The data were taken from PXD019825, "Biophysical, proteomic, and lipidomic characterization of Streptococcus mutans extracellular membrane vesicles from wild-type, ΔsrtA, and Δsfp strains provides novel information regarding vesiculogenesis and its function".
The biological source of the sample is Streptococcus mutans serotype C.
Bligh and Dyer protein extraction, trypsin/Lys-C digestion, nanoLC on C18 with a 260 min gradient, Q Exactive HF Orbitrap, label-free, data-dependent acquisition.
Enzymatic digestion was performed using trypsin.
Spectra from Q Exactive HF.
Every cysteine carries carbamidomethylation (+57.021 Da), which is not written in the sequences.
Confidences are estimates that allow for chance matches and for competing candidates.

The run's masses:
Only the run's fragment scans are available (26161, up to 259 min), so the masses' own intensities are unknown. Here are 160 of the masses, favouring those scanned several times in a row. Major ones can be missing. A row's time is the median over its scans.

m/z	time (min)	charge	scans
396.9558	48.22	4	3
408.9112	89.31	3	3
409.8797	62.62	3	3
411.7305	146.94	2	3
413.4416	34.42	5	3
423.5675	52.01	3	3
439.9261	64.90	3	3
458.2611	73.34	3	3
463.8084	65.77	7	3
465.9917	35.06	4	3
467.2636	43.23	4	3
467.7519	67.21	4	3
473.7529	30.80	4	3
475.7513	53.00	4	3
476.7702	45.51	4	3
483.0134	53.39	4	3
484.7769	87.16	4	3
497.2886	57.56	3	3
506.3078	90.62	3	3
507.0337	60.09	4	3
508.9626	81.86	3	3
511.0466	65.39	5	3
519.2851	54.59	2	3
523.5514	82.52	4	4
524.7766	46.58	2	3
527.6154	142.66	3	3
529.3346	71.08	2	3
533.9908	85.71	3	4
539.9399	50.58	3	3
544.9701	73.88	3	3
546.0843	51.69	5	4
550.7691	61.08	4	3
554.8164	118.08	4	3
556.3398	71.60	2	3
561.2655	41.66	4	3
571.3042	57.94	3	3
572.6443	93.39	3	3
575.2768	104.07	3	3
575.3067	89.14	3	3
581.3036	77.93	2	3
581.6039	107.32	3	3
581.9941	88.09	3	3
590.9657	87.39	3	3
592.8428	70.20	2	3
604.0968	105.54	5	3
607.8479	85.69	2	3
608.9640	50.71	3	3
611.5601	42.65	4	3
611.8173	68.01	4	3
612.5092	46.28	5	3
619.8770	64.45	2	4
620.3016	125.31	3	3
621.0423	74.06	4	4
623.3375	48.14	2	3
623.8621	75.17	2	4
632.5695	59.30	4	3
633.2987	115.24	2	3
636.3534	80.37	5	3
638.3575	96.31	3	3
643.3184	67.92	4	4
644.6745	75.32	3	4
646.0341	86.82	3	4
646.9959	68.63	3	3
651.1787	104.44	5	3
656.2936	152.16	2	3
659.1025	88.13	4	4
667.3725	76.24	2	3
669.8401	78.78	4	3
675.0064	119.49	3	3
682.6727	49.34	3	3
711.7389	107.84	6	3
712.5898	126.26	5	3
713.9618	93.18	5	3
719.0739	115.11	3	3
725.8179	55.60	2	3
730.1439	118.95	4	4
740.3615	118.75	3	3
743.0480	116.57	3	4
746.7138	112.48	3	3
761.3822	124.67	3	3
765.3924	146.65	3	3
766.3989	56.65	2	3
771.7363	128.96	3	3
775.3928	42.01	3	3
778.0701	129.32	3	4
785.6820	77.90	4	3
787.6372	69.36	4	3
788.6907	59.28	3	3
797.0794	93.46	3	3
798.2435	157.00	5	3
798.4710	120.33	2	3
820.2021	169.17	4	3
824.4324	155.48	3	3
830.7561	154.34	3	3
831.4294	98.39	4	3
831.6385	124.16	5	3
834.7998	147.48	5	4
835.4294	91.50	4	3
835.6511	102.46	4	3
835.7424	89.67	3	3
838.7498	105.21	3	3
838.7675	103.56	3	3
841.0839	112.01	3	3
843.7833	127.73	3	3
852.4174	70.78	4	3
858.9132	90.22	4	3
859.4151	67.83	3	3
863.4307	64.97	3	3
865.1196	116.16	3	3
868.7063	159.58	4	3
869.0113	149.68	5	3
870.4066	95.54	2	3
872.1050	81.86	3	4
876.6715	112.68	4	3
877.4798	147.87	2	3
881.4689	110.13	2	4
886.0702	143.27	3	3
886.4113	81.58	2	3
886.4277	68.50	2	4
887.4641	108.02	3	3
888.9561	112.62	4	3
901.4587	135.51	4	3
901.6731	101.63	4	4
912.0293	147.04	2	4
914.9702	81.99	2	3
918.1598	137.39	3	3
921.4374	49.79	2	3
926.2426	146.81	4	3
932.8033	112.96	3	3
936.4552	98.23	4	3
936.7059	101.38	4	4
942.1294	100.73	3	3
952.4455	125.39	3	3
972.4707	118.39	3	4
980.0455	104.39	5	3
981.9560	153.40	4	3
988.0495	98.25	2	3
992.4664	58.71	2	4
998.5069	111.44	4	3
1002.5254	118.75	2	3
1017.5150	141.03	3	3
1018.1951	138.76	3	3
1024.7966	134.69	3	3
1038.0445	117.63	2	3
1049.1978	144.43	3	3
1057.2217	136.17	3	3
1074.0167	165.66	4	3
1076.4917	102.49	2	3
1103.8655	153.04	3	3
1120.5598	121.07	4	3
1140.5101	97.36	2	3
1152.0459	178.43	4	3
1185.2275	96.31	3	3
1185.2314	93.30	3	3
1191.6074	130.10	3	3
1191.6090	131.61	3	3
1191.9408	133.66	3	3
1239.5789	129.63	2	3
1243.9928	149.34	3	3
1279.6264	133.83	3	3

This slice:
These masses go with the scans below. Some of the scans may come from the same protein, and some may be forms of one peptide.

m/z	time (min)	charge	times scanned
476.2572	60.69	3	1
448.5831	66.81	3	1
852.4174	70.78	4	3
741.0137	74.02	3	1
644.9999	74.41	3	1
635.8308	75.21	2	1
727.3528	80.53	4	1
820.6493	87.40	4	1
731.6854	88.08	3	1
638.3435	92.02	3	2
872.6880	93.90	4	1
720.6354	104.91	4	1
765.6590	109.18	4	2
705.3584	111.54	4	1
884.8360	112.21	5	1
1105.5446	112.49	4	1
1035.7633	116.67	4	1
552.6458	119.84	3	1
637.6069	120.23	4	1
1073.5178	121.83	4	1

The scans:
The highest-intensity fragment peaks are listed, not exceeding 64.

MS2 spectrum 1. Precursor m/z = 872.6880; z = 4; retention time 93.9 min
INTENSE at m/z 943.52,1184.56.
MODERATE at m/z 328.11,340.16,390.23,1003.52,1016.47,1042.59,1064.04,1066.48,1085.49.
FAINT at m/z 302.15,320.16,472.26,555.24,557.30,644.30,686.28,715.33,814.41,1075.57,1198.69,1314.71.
Peptide matches:
* FATVGGEAVDSVEVPDDLNMKDGVVPNQTISVGK	0.60
Matched peaks:
  302.15 b3-H2O
  320.16 b3
  328.11 PDD internal
  340.16 PNQ internal
  390.23 y4
  472.26 y9++
  644.30 b7-H2O
  686.28 PDDLNM internal
  715.33 b8-H2O
  814.41 b9-H2O
  943.52 y9
  1016.47 b11-H2O
  1042.59 y10
  1064.04 y20++
  1198.69 y12

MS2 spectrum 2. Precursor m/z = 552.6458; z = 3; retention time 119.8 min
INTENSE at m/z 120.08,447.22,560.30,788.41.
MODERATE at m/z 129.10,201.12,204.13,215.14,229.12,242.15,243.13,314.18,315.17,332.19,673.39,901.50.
Peptide matches:
* ELIQASLLDLIDQGK	0.99
Matched peaks:
  129.10 y1-H2O
  201.12 SL internal
  204.13 y2
  215.14 a2
  229.12 LD internal
  242.15 IQ internal
  243.13 b2
  314.18 y3-H2O
  315.17 y3-NH3
  332.19 y3
  447.22 y4
  560.30 y5
  673.39 y6
  788.41 y7
  901.50 y8

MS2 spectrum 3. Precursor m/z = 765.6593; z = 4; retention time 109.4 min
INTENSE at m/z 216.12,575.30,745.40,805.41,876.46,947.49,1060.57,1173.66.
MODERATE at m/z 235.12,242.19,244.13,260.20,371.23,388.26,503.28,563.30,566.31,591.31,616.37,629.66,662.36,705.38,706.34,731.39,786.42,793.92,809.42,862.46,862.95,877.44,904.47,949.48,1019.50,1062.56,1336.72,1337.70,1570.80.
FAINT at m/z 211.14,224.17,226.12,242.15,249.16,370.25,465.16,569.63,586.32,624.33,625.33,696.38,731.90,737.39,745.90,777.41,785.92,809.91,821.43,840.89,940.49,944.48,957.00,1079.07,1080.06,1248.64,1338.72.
Peptide matches:
* KLSFDDVVDKTGIAPHYILAMELDQLK	0.99
Matched peaks:
  224.17 b2-H2O
  235.12 PH internal
  242.15 QL internal
  242.19 b2
  244.13 DK internal
  260.20 y2
  370.25 y3-H2O
  371.23 y3-NH3
  388.26 y3
  465.16 SFDD internal
  503.28 y4
  575.30 b16+++
  591.31 b5
  616.37 y5
  629.66 b17+++
  706.34 b6
  737.39 y12++
  745.40 y6
  777.41 y13-NH3++
  785.92 y13++
  793.92 b15++
  805.41 b7
  821.43 y14++
  862.46 b16++
  876.46 y7
  904.47 b8
  947.49 y8
  957.00 y17++
  1019.50 b9
  1060.57 y9
  1173.66 y10
  1248.64 b11
  1336.72 y11
  1570.80 y13

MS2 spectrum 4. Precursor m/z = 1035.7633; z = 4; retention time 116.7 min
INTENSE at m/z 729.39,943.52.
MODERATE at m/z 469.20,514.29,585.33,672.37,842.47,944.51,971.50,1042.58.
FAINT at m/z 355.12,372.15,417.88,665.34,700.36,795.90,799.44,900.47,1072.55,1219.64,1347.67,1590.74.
Peptide matches:
* LTLNKDNTATFQQDLVYDFASSYNGQYVTLGSAGNVPK	0.90
Matched peaks:
  372.15 QQD internal
  514.29 y5
  585.33 y6
  665.34 b12-H2O++
  672.37 y7
  729.39 y8
  795.90 b14++
  799.44 b7
  842.47 y9
  900.47 b8
  943.52 y10
  971.50 b9
  1042.58 y11
  1072.55 b10
  1219.64 b11
  1347.67 b12
  1590.74 b28-NH3++

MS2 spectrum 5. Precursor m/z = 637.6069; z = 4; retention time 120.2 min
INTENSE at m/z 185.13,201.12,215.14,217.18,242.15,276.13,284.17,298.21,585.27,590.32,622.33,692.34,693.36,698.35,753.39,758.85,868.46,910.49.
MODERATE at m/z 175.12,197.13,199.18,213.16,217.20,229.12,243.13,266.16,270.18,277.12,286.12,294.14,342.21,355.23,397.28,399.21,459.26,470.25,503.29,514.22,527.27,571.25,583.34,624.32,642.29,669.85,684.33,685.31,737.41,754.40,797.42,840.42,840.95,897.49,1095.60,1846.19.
Peptide matches:
* ELIQASLLDLIDQGKLVIADDHK	0.90
Matched peaks:
  215.14 a2
  243.13 b2
  266.16 y2-H2O
  284.17 y2
  355.23 LIQ internal
  397.28 LVIA internal
  399.21 y3
  514.22 y4
  585.27 y5
  624.32 b6-H2O
  669.85 y12++
  698.35 y6
  737.41 b7-H2O
  797.42 y7
  910.49 y8
  1095.60 y10

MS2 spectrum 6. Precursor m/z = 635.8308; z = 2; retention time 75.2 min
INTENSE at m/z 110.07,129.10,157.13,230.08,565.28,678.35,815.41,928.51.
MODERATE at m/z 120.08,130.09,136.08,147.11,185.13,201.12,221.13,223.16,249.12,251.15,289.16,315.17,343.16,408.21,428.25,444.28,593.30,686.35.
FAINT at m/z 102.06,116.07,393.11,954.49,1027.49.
Peptide matches:
* GGDILHLFENR	0.99
Matched peaks:
  102.06 immonium E
  110.07 immonium H
  120.08 immonium F
  223.16 LH-CO internal
  230.08 b3
  251.15 LH internal
  289.16 y2
  315.17 a4
  343.16 b4
  408.21 y6++
  565.28 y4
  593.30 b6
  678.35 y5
  815.41 y6
  928.51 y7

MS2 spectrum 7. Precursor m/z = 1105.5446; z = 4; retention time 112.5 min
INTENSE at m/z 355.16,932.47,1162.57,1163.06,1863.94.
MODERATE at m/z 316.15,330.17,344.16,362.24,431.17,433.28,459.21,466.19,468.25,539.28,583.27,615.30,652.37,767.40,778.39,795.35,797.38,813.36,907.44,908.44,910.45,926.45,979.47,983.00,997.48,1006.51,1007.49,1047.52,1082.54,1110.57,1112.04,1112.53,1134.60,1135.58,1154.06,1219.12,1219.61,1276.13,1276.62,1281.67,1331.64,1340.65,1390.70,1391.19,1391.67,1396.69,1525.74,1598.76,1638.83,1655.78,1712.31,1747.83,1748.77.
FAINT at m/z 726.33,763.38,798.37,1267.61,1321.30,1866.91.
Peptide matches:
* SIEEPQELAIDSLDVTQNITEETPQIEDFKVESEEASKK	0.99
Matched peaks:
  316.15 IDS internal
  330.17 b3
  344.16 TQN internal
  355.16 EPQ internal
  362.24 y3
  433.28 y4
  459.21 b4
  468.25 PQEL internal
  539.28 PQELA internal
  583.27 PQIED internal
  763.38 y13++
  778.39 y7
  795.35 b7-H2O
  813.36 b7
  907.44 y8
  908.44 b8-H2O
  926.45 b8
  932.47 y16++
  979.47 b9-H2O
  983.00 y17++
  997.48 b9
  1006.51 y9
  1047.52 y18++
  1110.57 b10
  1112.04 y19++
  1112.53 y19++ iso1
  1134.60 y10
  1154.06 y20-NH3++
  1162.57 y20++
  1163.06 y20++ iso1
  1267.61 y22-NH3++
  1276.13 y22++
  1276.62 y22++ iso1
  1281.67 y11
  1331.64 y23-NH3++
  1396.69 y12
  1525.74 y13
  1638.83 y14
  1863.94 y16

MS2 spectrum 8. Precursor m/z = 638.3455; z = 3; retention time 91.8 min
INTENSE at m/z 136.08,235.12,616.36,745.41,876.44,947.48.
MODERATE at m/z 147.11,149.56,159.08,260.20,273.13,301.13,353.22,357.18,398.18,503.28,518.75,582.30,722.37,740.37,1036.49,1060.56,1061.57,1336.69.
Compared with scan 3, the neutral mass is about 1146.59 Da lighter. The peaks in common include that scan's y2, y4, y5, y6, y7, y8 and y9.
Peptide matches:
* TGIAPHYILAMELDQLK	0.99
Matched peaks:
  136.08 immonium Y
  147.11 y1
  159.08 b2
  235.12 PH internal
  260.20 y2
  273.13 HY-CO internal
  301.13 HY internal
  357.18 LDQ internal
  398.18 PHY internal
  503.28 y4
  616.36 y5
  740.37 b7
  745.41 y6
  876.44 y7
  947.48 y8
  1060.56 y9

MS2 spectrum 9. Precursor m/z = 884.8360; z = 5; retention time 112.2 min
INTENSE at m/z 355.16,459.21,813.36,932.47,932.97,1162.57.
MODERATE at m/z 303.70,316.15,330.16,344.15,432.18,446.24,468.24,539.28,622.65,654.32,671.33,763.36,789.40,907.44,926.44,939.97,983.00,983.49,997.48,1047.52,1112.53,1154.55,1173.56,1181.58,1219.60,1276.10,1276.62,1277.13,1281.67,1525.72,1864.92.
Peptide matches:
* SIEEPQELAIDSLDVTQNITEETPQIEDFKVESEEASKK via the M+1 peak	0.60
* SIEEPQELAIDSLDVTQNITEETPQ(+0.98)IEDFKVESEEASKK	0.20
* SIEEPQELAIDSLDVTQN(+0.98)ITEETPQIEDFKVESEEASKK	0.10
Matched peaks for the first candidate:
  316.15 IDS internal
  330.16 b3
  344.15 TQN internal
  355.16 EPQ internal
  459.21 b4
  468.24 PQEL internal
  539.28 PQELA internal
  763.36 y13++
  813.36 b7
  907.44 y8
  926.44 b8
  932.47 y16++
  932.97 y16++ iso1
  983.00 y17++
  997.48 b9
  1047.52 y18++
  1162.57 y20++
  1276.10 y22++
  1281.67 y11
  1525.72 y13
  1864.92 b33++

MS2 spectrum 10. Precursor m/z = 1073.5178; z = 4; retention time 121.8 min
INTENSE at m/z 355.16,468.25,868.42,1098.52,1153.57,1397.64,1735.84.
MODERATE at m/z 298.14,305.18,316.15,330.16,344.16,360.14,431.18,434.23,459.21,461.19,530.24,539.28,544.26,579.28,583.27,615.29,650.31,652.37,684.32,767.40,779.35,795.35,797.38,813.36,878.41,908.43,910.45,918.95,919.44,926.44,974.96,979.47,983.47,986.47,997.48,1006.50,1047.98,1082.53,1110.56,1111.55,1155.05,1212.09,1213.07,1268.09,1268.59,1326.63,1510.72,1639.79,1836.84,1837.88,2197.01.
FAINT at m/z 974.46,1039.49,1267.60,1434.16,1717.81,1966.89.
Against scan 7, this peptide measures about 128.11 Da lighter. The peaks in common include scan 7's b3, b4, b7, b8, b9 and b10. Moved by the same mass: that scan's y8 to 779.35 (y7 here), y9 to 878.41 (y8 here), y10 to 1006.50 (y9 here), y11 to 1153.57 (y10 here), y12 to 1268.59 (y11 here).
Peptide matches:
* SIEEPQELAIDSLDVTQNITEETPQIEDFKVESEEASK	0.99
Matched peaks:
  298.14 IDS-H2O internal
  305.18 y3
  316.15 IDS internal
  330.16 b3
  344.16 TQN internal
  355.16 EPQ internal
  360.14 TEE internal
  431.18 DSLD internal
  434.23 y4
  459.21 b4
  461.19 TEET internal
  468.25 PQEL internal
  539.28 PQELA internal
  579.28 y15+++
  583.27 PQIED internal
  650.31 y6
  652.37 PQELAI internal
  684.32 b6
  779.35 y7
  795.35 b7-H2O
  813.36 b7
  868.42 y15++
  878.41 y8
  908.43 b8-H2O
  910.45 y16-NH3++
  918.95 y16++
  926.44 b8
  974.46 y17-H2O++
  974.96 y17-NH3++
  979.47 b9-H2O
  983.47 y17++
  997.48 b9
  1006.50 y9
  1039.49 y18-NH3++
  1047.98 y18++
  1098.52 y19++
  1110.56 b10
  1153.57 y10
  1155.05 y20++
  1212.09 y21++
  1267.60 y22-NH3++
  1268.09 y22-NH3++ iso1
  1268.59 y11
  1326.63 y23++
  1397.64 y12
  1510.72 y13
  1639.79 b15
  1717.81 y15-H2O
  1735.84 y15

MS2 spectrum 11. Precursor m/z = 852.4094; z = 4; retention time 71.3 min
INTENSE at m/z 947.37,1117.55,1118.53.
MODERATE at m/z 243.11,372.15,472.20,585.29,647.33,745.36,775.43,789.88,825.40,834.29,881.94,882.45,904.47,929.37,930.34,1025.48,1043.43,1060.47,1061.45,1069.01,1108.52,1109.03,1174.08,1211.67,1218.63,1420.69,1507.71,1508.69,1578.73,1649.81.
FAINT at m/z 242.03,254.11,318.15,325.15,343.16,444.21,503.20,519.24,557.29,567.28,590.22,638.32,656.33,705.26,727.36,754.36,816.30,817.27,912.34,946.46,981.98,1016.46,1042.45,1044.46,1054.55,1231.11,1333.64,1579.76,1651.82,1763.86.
Peptide matches:
* NQEMSDELILPSSAELAASSDSNIEKKNEEK	0.99
Matched peaks:
  243.11 b2
  372.15 b3
  472.20 PSSAE internal
  503.20 b4
  519.24 y4
  557.29 y9-H2O++
  585.29 PSSAEL internal
  590.22 b5
  647.33 y5
  705.26 b6
  745.36 y21+++
  754.36 y13++
  775.43 y6
  789.88 y14++
  816.30 b7-H2O
  817.27 b7-NH3
  825.40 y15++
  834.29 b7
  881.94 y16++
  904.47 y7
  929.37 b8-H2O
  930.34 b8-NH3
  946.46 y17++
  947.37 b8
  981.98 y18++
  1025.48 y19++
  1042.45 b9-H2O
  1043.43 b9-NH3
  1060.47 b9
  1069.01 y20++
  1108.52 y21-H2O++
  1109.03 y21-NH3++
  1117.55 y21++
  1174.08 y22++
  1218.63 y10
  1333.64 y11
  1420.69 y12
  1507.71 y13
  1578.73 y14
  1649.81 y15

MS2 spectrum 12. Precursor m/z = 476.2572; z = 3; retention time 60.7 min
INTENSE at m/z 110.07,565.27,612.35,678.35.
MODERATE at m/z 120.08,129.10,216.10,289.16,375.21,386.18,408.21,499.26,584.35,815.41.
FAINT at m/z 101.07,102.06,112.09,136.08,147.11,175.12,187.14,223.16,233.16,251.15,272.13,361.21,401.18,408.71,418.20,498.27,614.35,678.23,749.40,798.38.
Compared with scan 6, the neutral mass is about 156.10 Da heavier. Recurring here: scan 6's y2, y4, y5, y6 and y6++. Shifted by that mass: scan 6's b3 to 386.18 (b4 here), b4 to 499.26 (b5 here), b6 to 749.40 (b7 here).
Peptide matches:
* RGGDILHLFENR	0.99
Matched peaks:
  102.06 immonium E
  110.07 immonium H
  112.09 immonium R-NH3
  120.08 immonium F
  175.12 y1
  223.16 LH-CO internal
  251.15 LH internal
  272.13 y2-NH3
  289.16 y2
  375.21 b7++
  386.18 b4
  401.18 y3-NH3
  408.21 y6++
  418.20 y3
  499.26 b5
  565.27 y4
  584.35 a6
  612.35 b6
  678.35 y5
  749.40 b7
  815.41 y6

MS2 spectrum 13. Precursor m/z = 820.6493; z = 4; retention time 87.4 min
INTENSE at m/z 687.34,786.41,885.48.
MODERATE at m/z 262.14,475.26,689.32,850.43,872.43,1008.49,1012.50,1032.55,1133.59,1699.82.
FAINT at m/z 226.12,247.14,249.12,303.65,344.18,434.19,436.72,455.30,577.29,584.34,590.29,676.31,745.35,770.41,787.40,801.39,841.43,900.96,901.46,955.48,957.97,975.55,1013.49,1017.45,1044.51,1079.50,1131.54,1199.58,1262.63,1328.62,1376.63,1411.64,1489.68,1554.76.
Peptide matches:
* DKQGQMLAFSSATNTPIISINRDDLEGDDK	0.90
Matched peaks:
  226.12 b2-H2O
  262.14 y2
  434.19 y4
  436.72 b8++
  676.31 y6
  745.35 y13++
  801.39 b7
  841.43 y15-H2O++
  850.43 y15++
  872.43 b8
  900.96 y16++
  901.46 y16++ iso1
  957.97 y17++
  1008.49 y18++
  1376.63 y12
  1699.82 y15

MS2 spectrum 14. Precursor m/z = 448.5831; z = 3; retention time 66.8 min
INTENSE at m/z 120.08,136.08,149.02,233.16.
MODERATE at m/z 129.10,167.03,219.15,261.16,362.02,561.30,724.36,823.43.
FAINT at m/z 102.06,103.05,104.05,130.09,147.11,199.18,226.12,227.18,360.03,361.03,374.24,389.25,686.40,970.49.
Peptide matches:
* FLIFVYGDNKK	0.99
Matched peaks:
  120.08 immonium F
  129.10 y1-H2O
  130.09 y1-NH3
  136.08 immonium Y
  147.11 y1
  199.18 LI-CO internal
  227.18 LI internal
  233.16 a2
  261.16 b2
  374.24 b3
  389.25 y3
  561.30 y5
  724.36 y6
  823.43 y7
  970.49 y8

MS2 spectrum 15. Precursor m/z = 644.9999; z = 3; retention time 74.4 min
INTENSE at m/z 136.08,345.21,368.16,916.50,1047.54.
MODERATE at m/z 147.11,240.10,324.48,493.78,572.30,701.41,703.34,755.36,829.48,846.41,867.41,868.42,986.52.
Peptide matches:
* QQQVMSAIMSQIKDPTK	0.90
Matched peaks:
  147.11 y1
  240.10 b2-NH3
  345.21 y3
  368.16 b3-NH3
  572.30 y10-NH3++
  701.41 y6
  755.36 b7-H2O
  829.48 y7
  868.42 b8-H2O
  916.50 y8
  1047.54 y9

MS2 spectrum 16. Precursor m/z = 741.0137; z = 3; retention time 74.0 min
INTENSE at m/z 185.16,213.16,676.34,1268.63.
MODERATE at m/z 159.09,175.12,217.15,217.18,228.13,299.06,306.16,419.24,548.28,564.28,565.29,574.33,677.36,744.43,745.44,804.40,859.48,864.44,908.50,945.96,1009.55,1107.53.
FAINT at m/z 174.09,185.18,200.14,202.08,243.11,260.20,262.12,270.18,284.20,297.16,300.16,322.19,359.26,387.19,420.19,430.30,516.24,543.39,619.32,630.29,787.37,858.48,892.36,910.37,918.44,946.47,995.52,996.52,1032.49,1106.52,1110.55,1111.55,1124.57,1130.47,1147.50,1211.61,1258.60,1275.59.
Peptide matches:
* LNSAFNIGEQDNNQGAELMR	0.99
Matched peaks:
  175.12 y1
  200.14 a2
  228.13 b2
  297.16 b3-H2O
  300.16 IGE internal
  306.16 y2
  419.24 y3
  420.19 NSAF internal
  516.24 b5-NH3
  548.28 y4
  619.32 y5
  630.29 b6-NH3
  676.34 y6
  787.37 y7-NH3
  804.40 y7
  918.44 y8
  946.47 b9
  1032.49 y9
  1147.50 y10
  1275.59 y11

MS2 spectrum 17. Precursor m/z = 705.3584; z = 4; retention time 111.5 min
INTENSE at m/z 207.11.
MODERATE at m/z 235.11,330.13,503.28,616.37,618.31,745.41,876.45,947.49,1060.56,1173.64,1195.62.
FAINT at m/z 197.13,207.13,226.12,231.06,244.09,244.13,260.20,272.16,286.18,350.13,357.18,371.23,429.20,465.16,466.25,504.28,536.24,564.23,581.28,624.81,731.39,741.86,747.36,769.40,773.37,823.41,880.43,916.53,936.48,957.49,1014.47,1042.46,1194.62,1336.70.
Compared with scan 3, this peptide measures about 241.20 Da lighter. The peaks in common include scan 3's y4, y5, y6, y7, y8, y9, y10 and y11. Shifted by that mass, divided by the ion's charge: scan 3's b16++ to 741.86 (b14++ here).
Peptide matches:
* SFDDVVDKTGIAPHYILAMELDQLK	0.99
Matched peaks:
  207.11 a2
  231.06 DD internal
  235.11 b2
  244.09 DQ internal
  244.13 DK internal
  260.20 y2
  330.13 DDV internal
  350.13 b3
  357.18 LDQ internal
  371.23 y3-NH3
  465.16 b4
  503.28 y4
  536.24 a5
  564.23 b5
  616.37 y5
  624.81 b12++
  741.86 b14++
  745.41 y6
  823.41 b15++
  876.45 y7
  936.48 b17++
  947.49 y8
  1060.56 y9
  1173.64 y10
  1336.70 y11

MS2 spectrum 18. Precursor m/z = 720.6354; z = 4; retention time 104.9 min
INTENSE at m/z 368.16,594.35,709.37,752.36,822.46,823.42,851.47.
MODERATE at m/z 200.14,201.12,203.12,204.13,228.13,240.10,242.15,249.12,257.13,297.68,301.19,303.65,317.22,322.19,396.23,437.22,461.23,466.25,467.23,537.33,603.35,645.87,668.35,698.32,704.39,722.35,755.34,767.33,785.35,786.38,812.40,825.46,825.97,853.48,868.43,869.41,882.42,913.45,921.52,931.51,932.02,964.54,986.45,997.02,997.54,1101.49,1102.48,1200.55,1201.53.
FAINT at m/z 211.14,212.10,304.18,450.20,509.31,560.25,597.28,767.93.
Peptide matches:
* QQQVMSAIMSQIKDPTKLFTGSAALGK via the M+1 peak	0.85
Matched peaks:
  204.13 y2
  240.10 b2-NH3
  242.15 ALG internal
  257.13 b2
  317.22 y3
  368.16 b3-NH3
  466.25 b4-H2O
  467.23 b4-NH3
  597.28 b5-H2O
  603.35 y7
  645.87 y13++
  704.39 y8
  755.34 b7-H2O
  786.38 b14-NH3++
  851.47 y9
  868.43 b8-H2O
  869.41 b8-NH3
  931.51 y18++
  964.54 y10
  997.02 y19++

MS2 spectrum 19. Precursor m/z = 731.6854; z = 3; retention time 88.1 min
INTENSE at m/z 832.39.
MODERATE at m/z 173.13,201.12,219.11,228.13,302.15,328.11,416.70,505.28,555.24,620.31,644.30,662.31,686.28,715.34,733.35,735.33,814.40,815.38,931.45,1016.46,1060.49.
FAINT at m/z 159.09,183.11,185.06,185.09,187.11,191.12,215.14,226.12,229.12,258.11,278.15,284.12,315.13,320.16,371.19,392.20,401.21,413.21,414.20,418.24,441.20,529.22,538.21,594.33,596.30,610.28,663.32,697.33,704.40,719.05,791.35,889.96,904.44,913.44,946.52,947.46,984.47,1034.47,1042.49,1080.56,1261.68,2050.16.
Peptide matches:
* FATVGGEAVDSVEVPDDLNMK	0.99
Matched peaks:
  173.13 TV-CO internal
  183.11 TV-H2O internal
  187.11 SV internal
  191.12 a2
  201.12 TV internal
  219.11 b2
  228.13 LN internal
  229.12 VE internal
  258.11 GEA internal
  278.15 y2
  302.15 b3-H2O
  315.13 GGEA internal
  320.16 b3
  328.11 PDD internal
  392.20 y3
  401.21 b4-H2O
  416.70 y7++
  441.20 EVPD internal
  505.28 y4
  555.24 PDDLN internal
  620.31 y5
  644.30 b7-H2O
  662.31 b7
  686.28 PDDLNM internal
  715.34 b8-H2O
  733.35 b8
  735.33 y6
  814.40 b9-H2O
  832.39 y7
  913.44 y8-H2O
  931.45 y8
  1016.46 b11-H2O
  1034.47 b11
  1042.49 y9-H2O
  1060.49 y9

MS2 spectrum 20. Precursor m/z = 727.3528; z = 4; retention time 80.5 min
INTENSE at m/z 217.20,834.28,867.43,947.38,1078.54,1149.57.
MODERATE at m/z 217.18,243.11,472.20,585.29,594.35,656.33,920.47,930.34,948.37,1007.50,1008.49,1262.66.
Relative to scan 11, the neutral mass is about 500.23 Da lighter. Shared peaks include that scan's b2 and b8. Shifted by that mass, divided by the ion's charge: scan 11's y12 to 920.47 (y8 here), y13 to 1007.50 (y9 here), y15 to 1149.57 (y11 here), y21++ to 867.43 (y17++ here).
Peptide matches:
* NQEMSDELILPSSAELAASSDSNIEKK	0.90
Matched peaks:
  243.11 b2
  472.20 PSSAE internal
  585.29 PSSAEL internal
  867.43 y17++
  920.47 y8
  930.34 b8-NH3
  947.38 b8
  1007.50 y9
  1078.54 y10
  1149.57 y11
  1262.66 y12

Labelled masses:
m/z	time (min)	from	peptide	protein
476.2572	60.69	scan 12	RGGDILHLFENR	DUF2207 domain-containing protein (A0AAX1K1E8)
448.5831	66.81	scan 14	FLIFVYGDNKK	DUF2207 domain-containing protein (A0AAX1K1E8)
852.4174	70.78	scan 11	NQEMSDELILPSSAELAASSDSNIEKKNEEK	Helix-turn-helix domain-containing protein (A0AAX1K288)
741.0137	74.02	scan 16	LNSAFNIGEQDNNQGAELMR	Regulatory protein MsrR (A0AAX1K4H7)
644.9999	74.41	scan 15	QQQVMSAIMSQIKDPTK	Regulatory protein MsrR (A0AAX1K4H7)
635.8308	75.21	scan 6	GGDILHLFENR	DUF2207 domain-containing protein (A0AAX1K1E8)
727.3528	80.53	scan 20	NQEMSDELILPSSAELAASSDSNIEKK	Helix-turn-helix domain-containing protein (A0AAX1K288)
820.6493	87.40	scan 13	DKQGQMLAFSSATNTPIISINRDDLEGDDK	rgpDc
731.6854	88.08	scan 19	FATVGGEAVDSVEVPDDLNMK	Regulatory protein MsrR (A0AAX1K4H7)
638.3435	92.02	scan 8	TGIAPHYILAMELDQLK	Helix-turn-helix domain-containing protein (A0AAX1K288)
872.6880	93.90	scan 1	FATVGGEAVDSVEVPDDLNMKDGVVPNQTISVGK (uncertain)	Regulatory protein MsrR (A0AAX1K4H7), if the peptide is right
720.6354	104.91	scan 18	QQQVMSAIMSQIKDPTKLFTGSAALGK via the M+1 peak	Regulatory protein MsrR (A0AAX1K4H7)
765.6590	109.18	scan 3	KLSFDDVVDKTGIAPHYILAMELDQLK	Helix-turn-helix domain-containing protein (A0AAX1K288)
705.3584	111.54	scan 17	SFDDVVDKTGIAPHYILAMELDQLK	Helix-turn-helix domain-containing protein (A0AAX1K288)
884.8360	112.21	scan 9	SIEEPQELAIDSLDVTQNITEETPQIEDFKVESEEASKK via the M+1 peak (uncertain)	Helix-turn-helix domain-containing protein (A0AAX1K288)
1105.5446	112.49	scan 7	SIEEPQELAIDSLDVTQNITEETPQIEDFKVESEEASKK	Helix-turn-helix domain-containing protein (A0AAX1K288)
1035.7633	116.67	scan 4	LTLNKDNTATFQQDLVYDFASSYNGQYVTLGSAGNVPK	DUF2207 domain-containing protein (A0AAX1K1E8)
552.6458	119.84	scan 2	ELIQASLLDLIDQGK	DUF2207 domain-containing protein (A0AAX1K1E8)
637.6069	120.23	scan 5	ELIQASLLDLIDQGKLVIADDHK	DUF2207 domain-containing protein (A0AAX1K1E8)
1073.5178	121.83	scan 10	SIEEPQELAIDSLDVTQNITEETPQIEDFKVESEEASK	Helix-turn-helix domain-containing protein (A0AAX1K288)

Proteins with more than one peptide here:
- Scans 2, 4, 5, 6, 12 and 14: 6 peptides of DUF2207 domain-containing protein (IGS65_006605, A0AAX1K1E8). These scans cover residues 36-73, 329-351, 368-378 and 407-418 of its 633 residues.
- Scans 3, 7, 8, 9, 10, 11, 17 and 20: 7 peptides of Helix-turn-helix domain-containing protein (IGS65_007530, A0AAX1K288). These scans cover residues 16-42 and 73-142 of its 325 residues.
- Scans 15, 16, 18 and 19: 4 peptides of Regulatory protein MsrR (IGS65_004160, A0AAX1K4H7). These scans cover residues 248-267, 307-327 and 368-394 of its 462 residues. Scan 1 may belong here too.